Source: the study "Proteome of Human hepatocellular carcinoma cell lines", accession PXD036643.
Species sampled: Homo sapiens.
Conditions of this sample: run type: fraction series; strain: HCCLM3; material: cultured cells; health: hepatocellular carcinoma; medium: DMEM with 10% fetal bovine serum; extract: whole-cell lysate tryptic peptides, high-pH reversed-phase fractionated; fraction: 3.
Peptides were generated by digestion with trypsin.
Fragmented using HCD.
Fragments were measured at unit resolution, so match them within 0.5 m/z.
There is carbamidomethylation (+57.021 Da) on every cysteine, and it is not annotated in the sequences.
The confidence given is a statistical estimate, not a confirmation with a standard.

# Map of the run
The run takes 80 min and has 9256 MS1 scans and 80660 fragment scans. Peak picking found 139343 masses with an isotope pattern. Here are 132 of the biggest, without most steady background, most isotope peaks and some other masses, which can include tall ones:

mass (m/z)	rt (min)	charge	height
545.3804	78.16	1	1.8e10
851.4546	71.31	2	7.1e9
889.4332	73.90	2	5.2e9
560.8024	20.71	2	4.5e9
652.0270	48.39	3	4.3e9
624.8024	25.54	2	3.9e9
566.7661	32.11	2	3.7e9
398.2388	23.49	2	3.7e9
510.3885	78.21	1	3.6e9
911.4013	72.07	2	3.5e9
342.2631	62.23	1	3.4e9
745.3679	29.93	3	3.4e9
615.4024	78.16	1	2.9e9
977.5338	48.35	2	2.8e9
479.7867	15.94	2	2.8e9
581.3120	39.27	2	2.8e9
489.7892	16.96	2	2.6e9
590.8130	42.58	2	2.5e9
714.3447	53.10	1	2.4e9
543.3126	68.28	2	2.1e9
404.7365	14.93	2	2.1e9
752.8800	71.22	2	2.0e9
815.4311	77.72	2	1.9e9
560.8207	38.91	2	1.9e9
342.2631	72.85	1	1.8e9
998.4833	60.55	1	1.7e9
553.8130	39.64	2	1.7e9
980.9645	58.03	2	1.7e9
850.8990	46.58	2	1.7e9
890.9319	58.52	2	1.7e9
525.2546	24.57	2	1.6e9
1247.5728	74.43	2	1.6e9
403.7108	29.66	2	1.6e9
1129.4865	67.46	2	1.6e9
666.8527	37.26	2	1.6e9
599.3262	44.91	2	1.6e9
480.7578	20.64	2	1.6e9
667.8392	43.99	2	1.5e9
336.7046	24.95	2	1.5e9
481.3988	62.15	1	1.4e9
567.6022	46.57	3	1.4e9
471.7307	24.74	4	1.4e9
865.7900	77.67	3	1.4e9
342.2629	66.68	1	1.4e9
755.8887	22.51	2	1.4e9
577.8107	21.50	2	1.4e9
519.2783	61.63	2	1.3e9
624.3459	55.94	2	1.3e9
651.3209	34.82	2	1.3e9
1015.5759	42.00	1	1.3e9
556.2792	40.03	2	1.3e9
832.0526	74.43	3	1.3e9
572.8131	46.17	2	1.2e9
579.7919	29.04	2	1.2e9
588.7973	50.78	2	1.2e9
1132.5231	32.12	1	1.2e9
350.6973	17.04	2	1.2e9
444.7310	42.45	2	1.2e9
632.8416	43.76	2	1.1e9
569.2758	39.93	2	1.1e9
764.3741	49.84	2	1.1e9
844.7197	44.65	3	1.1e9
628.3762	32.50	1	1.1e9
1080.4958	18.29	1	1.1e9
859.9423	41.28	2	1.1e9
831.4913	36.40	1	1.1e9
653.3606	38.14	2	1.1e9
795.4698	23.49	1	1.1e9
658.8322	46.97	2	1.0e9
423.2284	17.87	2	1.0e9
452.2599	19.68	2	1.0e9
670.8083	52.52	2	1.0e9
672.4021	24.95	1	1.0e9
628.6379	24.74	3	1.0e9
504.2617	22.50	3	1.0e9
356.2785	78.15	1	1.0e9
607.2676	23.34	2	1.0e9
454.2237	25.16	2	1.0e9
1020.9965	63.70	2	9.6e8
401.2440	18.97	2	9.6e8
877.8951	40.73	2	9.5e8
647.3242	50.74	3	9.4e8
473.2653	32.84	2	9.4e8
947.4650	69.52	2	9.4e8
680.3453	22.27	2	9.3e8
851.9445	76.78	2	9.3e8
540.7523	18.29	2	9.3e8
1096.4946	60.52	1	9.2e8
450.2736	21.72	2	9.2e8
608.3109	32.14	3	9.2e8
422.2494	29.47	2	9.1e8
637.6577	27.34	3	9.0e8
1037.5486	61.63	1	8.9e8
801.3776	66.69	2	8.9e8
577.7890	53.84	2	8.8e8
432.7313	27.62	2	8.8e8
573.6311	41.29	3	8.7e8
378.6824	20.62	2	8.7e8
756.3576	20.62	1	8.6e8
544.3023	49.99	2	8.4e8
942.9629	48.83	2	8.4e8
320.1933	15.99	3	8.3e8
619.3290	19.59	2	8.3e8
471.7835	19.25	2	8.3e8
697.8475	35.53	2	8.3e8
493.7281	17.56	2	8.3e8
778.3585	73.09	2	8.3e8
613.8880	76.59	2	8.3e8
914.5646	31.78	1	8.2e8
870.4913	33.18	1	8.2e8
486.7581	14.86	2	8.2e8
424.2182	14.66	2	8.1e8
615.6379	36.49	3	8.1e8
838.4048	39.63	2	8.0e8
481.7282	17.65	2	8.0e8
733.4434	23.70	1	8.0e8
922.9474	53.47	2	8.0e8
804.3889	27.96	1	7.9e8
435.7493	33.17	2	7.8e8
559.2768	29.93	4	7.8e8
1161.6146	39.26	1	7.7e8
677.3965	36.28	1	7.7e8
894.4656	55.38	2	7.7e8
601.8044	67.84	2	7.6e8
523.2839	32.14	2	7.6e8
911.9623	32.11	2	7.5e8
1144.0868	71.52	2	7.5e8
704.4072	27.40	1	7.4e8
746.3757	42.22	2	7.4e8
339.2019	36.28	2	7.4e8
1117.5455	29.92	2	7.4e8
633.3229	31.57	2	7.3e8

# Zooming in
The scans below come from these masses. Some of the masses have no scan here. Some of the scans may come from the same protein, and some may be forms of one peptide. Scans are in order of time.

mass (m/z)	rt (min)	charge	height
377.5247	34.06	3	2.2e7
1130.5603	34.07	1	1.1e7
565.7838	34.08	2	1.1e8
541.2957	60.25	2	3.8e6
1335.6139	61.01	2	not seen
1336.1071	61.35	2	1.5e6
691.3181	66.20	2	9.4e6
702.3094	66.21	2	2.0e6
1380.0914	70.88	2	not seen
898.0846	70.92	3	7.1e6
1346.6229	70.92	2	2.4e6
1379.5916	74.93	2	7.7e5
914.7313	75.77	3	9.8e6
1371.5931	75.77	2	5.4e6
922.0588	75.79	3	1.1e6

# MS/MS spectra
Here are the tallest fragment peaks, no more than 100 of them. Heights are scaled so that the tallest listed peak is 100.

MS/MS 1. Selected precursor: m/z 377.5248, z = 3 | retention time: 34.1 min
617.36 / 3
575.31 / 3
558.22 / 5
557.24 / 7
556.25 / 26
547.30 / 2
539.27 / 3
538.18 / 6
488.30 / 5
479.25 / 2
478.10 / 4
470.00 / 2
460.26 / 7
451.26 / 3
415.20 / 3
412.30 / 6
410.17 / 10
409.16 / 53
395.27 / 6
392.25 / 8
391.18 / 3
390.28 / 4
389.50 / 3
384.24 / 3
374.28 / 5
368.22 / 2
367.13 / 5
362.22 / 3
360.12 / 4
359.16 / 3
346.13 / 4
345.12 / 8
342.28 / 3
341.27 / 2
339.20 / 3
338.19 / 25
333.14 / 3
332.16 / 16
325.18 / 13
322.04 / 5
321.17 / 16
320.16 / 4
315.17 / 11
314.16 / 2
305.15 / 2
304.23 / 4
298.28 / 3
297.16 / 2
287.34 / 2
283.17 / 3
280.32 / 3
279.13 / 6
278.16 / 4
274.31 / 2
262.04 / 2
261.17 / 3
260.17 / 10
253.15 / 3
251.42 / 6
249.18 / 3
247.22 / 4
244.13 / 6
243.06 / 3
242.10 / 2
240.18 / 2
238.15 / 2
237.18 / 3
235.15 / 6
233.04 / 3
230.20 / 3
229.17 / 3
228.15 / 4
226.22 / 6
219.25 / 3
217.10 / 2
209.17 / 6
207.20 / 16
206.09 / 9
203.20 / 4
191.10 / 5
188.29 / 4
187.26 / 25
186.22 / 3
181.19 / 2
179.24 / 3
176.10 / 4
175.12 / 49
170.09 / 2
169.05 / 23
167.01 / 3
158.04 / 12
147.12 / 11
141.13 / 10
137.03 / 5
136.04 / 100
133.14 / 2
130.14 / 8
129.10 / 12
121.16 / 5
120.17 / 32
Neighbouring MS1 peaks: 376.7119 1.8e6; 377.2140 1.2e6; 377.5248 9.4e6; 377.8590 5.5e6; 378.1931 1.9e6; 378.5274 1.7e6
First choice: DKPAYFAYR [99%]
Explained peaks:
136.04  imm(Y)
409.16  y3
175.12  y1
120.17  imm(F)
556.25  y4
338.19  y2
321.17  y2-NH3
158.04  y1-NH3
410.17  y3 M+1
557.24  y4 M+1
244.13  b2
412.30  b4
575.31  b5

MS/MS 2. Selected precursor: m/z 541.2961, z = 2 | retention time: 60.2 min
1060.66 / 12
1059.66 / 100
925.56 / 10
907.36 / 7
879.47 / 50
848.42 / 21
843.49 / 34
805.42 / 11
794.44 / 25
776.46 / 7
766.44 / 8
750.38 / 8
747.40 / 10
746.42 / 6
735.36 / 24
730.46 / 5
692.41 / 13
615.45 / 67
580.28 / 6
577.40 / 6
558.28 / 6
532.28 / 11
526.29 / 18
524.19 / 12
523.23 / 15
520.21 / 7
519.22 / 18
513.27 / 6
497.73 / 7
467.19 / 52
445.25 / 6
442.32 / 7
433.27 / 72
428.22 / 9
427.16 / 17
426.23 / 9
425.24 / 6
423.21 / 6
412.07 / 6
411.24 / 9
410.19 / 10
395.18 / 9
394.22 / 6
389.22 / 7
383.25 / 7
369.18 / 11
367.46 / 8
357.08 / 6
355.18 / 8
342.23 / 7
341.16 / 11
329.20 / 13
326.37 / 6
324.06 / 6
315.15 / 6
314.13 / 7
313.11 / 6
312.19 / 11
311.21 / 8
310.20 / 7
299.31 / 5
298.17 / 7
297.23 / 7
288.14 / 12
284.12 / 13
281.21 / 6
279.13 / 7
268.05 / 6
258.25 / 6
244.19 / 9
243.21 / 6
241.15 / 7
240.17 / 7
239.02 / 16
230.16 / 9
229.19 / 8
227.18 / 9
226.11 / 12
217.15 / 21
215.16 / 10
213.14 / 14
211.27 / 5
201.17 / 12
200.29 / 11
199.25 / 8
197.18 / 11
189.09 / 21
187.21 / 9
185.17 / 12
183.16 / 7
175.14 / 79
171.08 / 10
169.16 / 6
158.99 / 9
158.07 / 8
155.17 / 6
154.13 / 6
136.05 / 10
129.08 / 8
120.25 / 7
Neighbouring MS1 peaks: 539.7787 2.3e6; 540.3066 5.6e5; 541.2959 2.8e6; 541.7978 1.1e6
First choice: SEIDLLTIR with a sodium ion in place of a proton (+21.982 Da); the site is not settled [90%]
Explained peaks:
175.14  y1
615.45  y5
467.19  b4
879.47  a8
843.49  y7
794.44  b7
239.02  b2
288.14  y2
532.28  p-H2O²⁺
766.44  a7
158.07  y1-NH3
776.46  b7-H2O
389.22  y3
580.28  b5
730.46  y6

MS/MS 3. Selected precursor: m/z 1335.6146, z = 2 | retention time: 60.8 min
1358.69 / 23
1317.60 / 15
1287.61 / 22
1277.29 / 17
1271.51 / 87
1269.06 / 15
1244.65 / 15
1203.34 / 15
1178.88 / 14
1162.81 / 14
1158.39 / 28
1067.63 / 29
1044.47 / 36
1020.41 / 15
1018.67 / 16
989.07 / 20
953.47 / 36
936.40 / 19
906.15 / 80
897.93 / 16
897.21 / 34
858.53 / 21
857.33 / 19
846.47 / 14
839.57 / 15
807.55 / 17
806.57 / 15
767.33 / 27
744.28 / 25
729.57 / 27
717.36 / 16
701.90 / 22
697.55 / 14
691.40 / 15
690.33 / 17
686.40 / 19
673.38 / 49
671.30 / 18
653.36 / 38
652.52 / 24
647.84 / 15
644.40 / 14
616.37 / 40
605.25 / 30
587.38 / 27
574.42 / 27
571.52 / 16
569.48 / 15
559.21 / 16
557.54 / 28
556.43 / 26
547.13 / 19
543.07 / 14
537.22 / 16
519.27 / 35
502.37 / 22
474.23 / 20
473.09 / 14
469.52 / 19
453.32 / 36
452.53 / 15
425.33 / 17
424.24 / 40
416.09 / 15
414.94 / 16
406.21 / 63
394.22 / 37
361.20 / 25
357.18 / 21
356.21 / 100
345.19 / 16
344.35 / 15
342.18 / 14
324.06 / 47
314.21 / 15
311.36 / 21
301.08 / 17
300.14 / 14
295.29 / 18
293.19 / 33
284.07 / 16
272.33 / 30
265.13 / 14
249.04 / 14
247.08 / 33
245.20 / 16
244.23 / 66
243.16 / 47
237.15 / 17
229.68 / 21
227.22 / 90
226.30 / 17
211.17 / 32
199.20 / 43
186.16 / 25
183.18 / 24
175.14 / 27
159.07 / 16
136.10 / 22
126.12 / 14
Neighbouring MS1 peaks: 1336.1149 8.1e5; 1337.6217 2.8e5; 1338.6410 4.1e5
First choice: LLEYMPLPPEEAENGENAGNEEPK [99%]
Explained peaks:
356.21  b3
227.22  b2
906.15  y17²⁺
244.23  y2
673.38  y6
199.20  a2
616.37  y5
1044.47  y10
519.27  b4
744.28  y7 or y14²⁺
1358.69  y13
502.37  y4
136.10  imm(Y)
1287.61  y12
858.53  y8
357.18  b3 M+1
644.40  y12²⁺

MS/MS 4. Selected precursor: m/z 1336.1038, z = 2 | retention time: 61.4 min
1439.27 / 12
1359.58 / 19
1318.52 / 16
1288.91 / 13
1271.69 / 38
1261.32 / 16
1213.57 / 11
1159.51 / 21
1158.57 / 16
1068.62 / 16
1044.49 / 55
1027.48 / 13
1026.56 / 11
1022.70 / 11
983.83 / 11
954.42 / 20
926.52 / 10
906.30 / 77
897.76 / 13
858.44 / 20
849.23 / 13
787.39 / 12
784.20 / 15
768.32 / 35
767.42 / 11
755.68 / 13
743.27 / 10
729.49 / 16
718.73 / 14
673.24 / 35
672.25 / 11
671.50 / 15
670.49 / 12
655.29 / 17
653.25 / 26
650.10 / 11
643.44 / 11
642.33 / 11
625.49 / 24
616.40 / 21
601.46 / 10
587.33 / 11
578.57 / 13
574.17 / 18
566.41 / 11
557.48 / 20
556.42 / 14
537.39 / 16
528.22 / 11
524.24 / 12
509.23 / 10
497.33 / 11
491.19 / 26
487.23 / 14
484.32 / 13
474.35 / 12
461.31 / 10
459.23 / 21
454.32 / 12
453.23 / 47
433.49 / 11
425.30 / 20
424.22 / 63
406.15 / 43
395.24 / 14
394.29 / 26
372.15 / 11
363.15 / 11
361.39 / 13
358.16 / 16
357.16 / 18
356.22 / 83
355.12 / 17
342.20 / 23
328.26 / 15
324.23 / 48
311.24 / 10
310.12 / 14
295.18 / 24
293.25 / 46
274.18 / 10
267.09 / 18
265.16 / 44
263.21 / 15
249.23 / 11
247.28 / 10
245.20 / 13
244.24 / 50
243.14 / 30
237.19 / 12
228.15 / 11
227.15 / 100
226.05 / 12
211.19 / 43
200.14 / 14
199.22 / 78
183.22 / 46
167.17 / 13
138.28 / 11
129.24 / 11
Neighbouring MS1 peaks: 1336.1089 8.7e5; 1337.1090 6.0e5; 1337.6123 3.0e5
Compared with scan 3, the neutral mass is about 0.98 Da heavier. Recurring here: scan 3's b2, b3, y2, y5, y6, y8, y10 and y17²⁺.
First choice: LLEYMPLPPEEAEN(deam)GENAGNEEPK [95%]
Explained peaks:
227.15  b2
356.22  b3
199.22  a2
906.30  y17²⁺
1044.49  y10
244.24  y2
673.24  y6
491.19  a4
1159.51  y11
616.40  y5
858.44  y8
1359.58  y13
357.16  b3 M+1
655.29  y6-H2O
1158.57  y21²⁺
328.26  a3
1027.48  y10-NH3
1026.56  a9

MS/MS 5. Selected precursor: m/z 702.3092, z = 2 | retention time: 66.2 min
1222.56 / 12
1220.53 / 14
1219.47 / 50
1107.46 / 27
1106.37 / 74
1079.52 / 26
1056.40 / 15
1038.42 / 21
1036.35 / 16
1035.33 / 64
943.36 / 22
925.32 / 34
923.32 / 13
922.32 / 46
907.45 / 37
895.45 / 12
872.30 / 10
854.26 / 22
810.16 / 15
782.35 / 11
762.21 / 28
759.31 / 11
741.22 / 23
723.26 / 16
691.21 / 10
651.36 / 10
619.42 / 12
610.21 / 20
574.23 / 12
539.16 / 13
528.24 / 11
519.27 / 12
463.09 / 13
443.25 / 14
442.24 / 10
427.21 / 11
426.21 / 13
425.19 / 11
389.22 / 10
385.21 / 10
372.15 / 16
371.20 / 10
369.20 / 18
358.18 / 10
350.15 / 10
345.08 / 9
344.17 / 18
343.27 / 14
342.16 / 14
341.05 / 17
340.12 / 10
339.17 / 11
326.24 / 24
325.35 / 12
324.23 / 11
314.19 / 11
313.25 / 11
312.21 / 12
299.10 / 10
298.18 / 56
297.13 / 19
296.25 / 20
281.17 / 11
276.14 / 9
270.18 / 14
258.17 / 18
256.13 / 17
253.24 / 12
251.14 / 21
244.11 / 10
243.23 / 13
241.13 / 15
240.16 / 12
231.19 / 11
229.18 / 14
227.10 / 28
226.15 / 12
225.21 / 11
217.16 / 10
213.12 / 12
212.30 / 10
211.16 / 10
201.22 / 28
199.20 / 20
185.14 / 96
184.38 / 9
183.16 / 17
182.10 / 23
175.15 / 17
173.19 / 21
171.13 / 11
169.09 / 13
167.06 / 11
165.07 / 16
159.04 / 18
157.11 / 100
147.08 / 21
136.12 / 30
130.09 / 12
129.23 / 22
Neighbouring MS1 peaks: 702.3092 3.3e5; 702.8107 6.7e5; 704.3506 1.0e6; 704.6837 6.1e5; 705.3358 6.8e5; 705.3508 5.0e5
First choice: ALLAICAGDAEDY with a sodium ion in place of a proton (+21.982 Da); the site is not settled [90%]
Explained peaks:
157.11  a2
185.14  b2
1106.37  y10
1035.33  y9
298.18  b3
1219.47  y11
922.32  y8
907.45  b9
136.12  imm(Y)
762.21  y7
182.10  y1
297.13  y2
369.20  b4
1036.35  y9 M+1
1220.53  y11 M+1
270.18  a3
426.21  y3
923.32  y8 M+1
1222.56  b12
167.06  b2-H2O
691.21  y6

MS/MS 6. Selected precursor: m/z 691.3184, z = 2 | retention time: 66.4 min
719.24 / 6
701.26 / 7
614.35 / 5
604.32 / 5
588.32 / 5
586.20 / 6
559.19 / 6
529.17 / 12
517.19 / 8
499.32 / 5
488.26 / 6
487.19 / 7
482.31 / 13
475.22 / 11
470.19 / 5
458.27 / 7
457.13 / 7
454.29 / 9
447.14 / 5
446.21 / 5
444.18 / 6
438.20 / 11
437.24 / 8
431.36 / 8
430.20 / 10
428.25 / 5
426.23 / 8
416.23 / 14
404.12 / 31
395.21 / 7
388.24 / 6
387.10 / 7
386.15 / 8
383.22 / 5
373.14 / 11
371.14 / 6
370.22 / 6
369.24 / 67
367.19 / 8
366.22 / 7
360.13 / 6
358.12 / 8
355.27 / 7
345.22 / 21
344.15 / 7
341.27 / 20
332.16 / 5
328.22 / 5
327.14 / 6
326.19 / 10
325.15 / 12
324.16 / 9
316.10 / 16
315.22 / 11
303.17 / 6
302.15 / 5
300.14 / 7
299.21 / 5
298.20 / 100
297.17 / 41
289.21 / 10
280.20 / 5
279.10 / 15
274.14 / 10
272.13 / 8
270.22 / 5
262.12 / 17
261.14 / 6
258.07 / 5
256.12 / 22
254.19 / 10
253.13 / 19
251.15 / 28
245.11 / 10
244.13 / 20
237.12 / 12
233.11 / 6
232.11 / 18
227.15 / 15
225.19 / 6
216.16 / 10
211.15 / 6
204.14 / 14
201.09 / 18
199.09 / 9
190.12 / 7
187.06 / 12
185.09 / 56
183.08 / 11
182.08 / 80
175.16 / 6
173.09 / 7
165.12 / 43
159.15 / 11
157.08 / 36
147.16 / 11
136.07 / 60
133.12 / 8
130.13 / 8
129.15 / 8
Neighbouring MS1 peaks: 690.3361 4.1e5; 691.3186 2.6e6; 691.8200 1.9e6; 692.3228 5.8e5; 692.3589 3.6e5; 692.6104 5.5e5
Against scan 5, this peptide measures about 21.98 Da lighter. Recurring here: scan 5's b2, b3, b4, y1, y2 and y3.
First choice: ALLAICAGDAEDY [99%]
Explained peaks:
298.20  b3
182.08  y1
369.24  b4
136.07  imm(Y)
185.09  b2
297.17  y2
157.08  a2
341.27  a4
279.10  y2-H2O
482.31  b5
454.29  a5
426.23  y3
370.22  b4 M+1
270.22  a3

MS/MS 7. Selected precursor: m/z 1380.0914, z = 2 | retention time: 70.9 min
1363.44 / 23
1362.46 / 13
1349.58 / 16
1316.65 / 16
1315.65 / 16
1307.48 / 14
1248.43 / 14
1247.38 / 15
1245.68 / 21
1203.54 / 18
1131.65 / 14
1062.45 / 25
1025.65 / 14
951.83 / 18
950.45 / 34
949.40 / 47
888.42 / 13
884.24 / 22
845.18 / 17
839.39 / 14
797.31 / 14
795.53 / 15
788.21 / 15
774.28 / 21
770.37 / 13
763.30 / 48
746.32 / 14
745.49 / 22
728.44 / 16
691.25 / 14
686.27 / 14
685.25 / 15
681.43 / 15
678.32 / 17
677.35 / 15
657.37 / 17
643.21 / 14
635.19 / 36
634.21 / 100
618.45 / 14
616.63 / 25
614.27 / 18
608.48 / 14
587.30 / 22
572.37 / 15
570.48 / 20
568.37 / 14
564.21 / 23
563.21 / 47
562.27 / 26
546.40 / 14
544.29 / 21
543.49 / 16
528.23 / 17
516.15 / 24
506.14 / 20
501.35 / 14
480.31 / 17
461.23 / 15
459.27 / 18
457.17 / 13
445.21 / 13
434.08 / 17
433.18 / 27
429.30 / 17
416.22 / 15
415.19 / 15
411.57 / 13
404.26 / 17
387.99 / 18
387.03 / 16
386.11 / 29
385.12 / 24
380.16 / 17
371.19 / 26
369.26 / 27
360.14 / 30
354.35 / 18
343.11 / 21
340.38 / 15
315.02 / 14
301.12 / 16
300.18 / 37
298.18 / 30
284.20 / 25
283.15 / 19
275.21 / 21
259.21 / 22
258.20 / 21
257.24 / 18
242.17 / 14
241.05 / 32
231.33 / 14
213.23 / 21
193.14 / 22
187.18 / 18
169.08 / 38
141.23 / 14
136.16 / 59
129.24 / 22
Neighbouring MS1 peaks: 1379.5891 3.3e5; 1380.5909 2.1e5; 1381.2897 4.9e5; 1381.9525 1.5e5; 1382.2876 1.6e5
First choice: EEGYTDPAM(ox)AAQDAMVLWEACQQK picked at isotope +1 [70%]; alternatively EEGYTDPAMAAQDAM(ox)VLWEACQQK picked at isotope +1 [20%]
Explained peaks (first sequence):
634.21  y5
136.16  imm(Y)
763.30  y6
563.21  y4
949.40  y7
635.19  y5 M+1
950.45  y7 M+1
241.05  b2-H2O
562.27  b5-H2O
1062.45  y8
564.21  y4 M+1
774.28  b7-H2O
275.21  y2
839.39  y14²⁺

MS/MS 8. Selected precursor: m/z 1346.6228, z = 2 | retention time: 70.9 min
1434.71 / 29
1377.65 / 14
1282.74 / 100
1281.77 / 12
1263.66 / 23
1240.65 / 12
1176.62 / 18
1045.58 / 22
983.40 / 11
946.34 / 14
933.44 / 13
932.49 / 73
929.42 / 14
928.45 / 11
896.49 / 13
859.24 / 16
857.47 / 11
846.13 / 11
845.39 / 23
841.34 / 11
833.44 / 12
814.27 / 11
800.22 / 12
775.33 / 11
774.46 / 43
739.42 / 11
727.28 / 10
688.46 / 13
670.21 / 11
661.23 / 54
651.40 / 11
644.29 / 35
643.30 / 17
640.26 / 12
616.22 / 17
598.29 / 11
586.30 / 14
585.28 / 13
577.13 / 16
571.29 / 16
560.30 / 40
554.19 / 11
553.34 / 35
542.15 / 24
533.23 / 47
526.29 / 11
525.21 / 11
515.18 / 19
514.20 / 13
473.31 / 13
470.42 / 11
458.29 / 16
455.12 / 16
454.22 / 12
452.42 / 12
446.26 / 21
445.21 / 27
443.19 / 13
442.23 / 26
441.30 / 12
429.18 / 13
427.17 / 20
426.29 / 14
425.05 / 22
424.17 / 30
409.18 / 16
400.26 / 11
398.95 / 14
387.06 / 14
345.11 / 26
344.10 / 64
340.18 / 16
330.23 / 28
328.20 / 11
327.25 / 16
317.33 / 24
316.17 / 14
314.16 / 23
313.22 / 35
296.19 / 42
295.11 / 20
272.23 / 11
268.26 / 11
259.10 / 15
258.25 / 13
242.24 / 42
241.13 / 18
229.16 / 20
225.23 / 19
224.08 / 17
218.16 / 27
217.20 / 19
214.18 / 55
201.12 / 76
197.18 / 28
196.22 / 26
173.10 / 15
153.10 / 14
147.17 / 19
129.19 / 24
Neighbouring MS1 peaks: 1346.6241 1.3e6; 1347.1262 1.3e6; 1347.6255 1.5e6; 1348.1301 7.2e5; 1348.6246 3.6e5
First choice: QLAEEPMDTDQGNSMLSAIQSEVAK [99%]
Explained peaks:
1282.74  y24²⁺
201.12  y2-NH3
932.49  y9
214.18  a2
661.23  y6
533.23  y5
774.46  y7
296.19  b3-NH3
242.24  b2
644.29  y6-NH3
553.34  b5-H2O
313.22  b3
424.17  b4-H2O
1434.71  y14
218.16  y2
442.23  b4
317.33  y3
1263.66  y12
845.39  y8
1045.58  y10
446.26  y4
295.11  b3-H2O
147.17  y1
1176.62  y11
643.30  y6-H2O
224.08  b2-H2O
571.29  b5
1377.65  y13
933.44  y9 M+1
640.26  a6
775.33  y7 M+1

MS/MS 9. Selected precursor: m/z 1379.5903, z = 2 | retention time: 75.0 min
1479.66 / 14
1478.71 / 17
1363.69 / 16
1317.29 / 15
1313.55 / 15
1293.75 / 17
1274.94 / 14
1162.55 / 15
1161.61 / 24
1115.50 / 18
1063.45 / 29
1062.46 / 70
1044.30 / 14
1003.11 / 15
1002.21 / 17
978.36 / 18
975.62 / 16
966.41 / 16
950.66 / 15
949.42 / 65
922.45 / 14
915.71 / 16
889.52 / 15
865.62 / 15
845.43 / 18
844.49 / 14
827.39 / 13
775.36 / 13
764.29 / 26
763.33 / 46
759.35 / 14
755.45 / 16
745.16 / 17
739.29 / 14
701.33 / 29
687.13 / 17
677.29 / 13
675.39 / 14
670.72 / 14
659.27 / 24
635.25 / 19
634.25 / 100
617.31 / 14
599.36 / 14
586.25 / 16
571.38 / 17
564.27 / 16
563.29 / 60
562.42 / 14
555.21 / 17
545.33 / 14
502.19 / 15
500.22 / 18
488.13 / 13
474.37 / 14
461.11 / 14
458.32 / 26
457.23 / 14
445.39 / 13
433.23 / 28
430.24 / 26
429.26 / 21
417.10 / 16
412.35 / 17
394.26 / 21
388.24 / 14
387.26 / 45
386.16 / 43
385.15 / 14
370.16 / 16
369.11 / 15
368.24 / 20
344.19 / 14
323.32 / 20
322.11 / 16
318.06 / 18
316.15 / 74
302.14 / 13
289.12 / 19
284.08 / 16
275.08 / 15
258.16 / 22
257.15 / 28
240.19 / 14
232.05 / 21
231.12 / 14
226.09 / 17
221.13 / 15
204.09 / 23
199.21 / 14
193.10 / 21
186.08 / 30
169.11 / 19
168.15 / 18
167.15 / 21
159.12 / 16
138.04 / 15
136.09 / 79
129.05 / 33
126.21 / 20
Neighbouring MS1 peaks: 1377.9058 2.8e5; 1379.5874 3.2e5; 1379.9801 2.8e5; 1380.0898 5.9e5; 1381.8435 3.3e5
First choice: EEGYTDPAM(ox)AAQDAMVLWEACQQK [90%]
Explained peaks:
634.25  y5
136.09  imm(Y)
316.15  b3
1062.46  y8
949.42  y7
563.29  y4
763.33  y6
386.16  y3-NH3
129.05  y1-H2O
257.15  y2-H2O
1161.61  y9
635.25  y5 M+1
1478.71  y12
564.27  y4 M+1
1363.69  y11
159.12  imm(W)
275.08  y2
1162.55  y9 M+1
617.31  y5-NH3
1479.66  y12 M+1
461.11  b4-H2O
231.12  a2
677.29  b6-H2O

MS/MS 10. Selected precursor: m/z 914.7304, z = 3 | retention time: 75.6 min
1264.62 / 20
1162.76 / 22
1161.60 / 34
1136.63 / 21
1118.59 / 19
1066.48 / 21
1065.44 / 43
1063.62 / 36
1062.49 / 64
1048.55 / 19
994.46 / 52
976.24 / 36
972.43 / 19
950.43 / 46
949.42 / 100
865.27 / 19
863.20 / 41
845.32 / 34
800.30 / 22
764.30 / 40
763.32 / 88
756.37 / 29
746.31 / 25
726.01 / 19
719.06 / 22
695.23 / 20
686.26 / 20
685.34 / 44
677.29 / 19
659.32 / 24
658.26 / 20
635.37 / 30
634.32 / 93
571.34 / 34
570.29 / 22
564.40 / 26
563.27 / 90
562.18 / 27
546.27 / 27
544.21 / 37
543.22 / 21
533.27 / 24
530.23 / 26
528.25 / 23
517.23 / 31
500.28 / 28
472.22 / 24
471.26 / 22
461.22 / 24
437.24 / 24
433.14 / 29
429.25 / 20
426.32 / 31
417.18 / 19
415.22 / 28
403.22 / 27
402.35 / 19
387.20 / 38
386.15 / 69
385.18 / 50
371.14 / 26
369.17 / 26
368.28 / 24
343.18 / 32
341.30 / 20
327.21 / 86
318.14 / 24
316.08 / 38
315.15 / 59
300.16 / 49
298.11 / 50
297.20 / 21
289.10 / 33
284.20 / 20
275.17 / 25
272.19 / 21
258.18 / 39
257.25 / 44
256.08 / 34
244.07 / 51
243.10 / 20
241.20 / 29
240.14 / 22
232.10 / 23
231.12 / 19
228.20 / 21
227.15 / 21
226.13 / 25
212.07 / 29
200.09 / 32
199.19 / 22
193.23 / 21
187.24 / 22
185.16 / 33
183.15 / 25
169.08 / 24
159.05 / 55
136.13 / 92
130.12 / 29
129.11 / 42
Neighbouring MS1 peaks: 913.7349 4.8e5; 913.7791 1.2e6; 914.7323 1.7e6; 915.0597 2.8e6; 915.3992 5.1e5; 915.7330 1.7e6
Against scan 9, this peptide measures about 16.00 Da lighter. Shared peaks include that scan's y2, y4, y5, y6, y7, y8 and y9.
First choice: EEGYTDPAMAAQDAMVLWEACQQK [99%]
Explained peaks:
949.42  y7
634.32  y5
136.13  imm(Y)
563.27  y4
763.32  y6
1062.49  y8
159.05  imm(W)
994.46  b9
385.18  y3-H2O
298.11  b3-H2O
950.43  y7 M+1
1065.44  b10
129.11  y1-H2O
863.20  b8
764.30  y6 M+1
976.24  y17²⁺
1063.62  y8 M+1
845.32  b8-H2O
1161.60  y9
635.37  y5 M+1
562.18  b5-H2O
403.22  y3
546.27  y4-NH3
564.40  y4 M+1
746.31  y6-NH3
275.17  y2
1162.76  y9 M+1
1066.48  b10 M+1
1264.62  b12
695.23  b6
231.12  a2
726.01  b14²⁺

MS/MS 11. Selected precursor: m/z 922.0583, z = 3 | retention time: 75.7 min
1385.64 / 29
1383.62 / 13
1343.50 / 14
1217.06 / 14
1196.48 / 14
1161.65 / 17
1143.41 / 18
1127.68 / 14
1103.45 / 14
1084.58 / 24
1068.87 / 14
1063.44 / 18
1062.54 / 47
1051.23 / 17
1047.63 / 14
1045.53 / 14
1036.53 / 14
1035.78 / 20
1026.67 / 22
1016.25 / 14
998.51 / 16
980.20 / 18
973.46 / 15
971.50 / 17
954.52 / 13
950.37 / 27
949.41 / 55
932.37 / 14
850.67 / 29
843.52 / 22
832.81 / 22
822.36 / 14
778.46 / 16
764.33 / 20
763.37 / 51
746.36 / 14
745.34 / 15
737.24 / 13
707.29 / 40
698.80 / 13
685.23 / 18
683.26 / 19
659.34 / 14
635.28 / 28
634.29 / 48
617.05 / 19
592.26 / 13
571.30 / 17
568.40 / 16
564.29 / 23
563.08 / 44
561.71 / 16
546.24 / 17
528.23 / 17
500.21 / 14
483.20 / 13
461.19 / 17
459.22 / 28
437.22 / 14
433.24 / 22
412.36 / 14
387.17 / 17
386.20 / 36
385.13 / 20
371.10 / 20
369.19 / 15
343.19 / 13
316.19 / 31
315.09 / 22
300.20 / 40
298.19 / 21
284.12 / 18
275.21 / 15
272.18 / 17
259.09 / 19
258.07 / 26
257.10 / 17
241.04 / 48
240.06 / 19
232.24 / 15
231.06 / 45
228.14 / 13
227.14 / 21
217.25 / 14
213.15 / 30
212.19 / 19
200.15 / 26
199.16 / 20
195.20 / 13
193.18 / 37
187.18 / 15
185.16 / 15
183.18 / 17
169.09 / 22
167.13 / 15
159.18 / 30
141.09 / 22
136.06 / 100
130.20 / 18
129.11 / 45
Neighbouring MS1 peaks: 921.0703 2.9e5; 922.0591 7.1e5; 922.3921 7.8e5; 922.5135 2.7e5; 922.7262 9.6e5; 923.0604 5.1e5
First choice: not identified

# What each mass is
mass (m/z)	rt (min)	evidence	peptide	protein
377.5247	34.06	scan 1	DKPAYFAYR	ANXA10
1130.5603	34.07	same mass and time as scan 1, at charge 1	DKPAYFAYR	ANXA10
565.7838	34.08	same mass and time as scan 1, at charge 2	DKPAYFAYR	ANXA10
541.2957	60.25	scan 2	SEIDLLTIR plus a sodium ion in place of a proton (+21.982 Da), site not determined	ANXA10
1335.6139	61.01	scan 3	LLEYMPLPPEEAENGENAGNEEPK	API5
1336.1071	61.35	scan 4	LLEYMPLPPEEAEN(deam)GENAGNEEPK	API5
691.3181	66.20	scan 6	ALLAICAGDAEDY	ANXA10
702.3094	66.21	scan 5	ALLAICAGDAEDY, carrying a sodium ion in place of a proton (+21.982 Da) at an undetermined site	ANXA10
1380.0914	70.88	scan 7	EEGYTDPAM(ox)AAQDAMVLWEACQQK picked at isotope +1 (site uncertain)	ANXA10
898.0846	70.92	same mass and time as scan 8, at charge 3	QLAEEPMDTDQGNSMLSAIQSEVAK	a variant or close relative of UCHL5
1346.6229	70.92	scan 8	QLAEEPMDTDQGNSMLSAIQSEVAK	a variant or close relative of UCHL5
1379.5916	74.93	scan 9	EEGYTDPAM(ox)AAQDAMVLWEACQQK	ANXA10
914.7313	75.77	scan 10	EEGYTDPAMAAQDAMVLWEACQQK	ANXA10
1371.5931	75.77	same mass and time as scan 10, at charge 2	EEGYTDPAMAAQDAMVLWEACQQK	ANXA10
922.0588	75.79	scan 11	unknown	-

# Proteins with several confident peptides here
- Scans 1, 2, 5, 6, 7, 9 and 10: 4 peptides of Annexin A10 (ANXA10, Q9UJ72). These scans cover residues 164-187, 247-255, 278-286 and 312-324 of its 324 residues.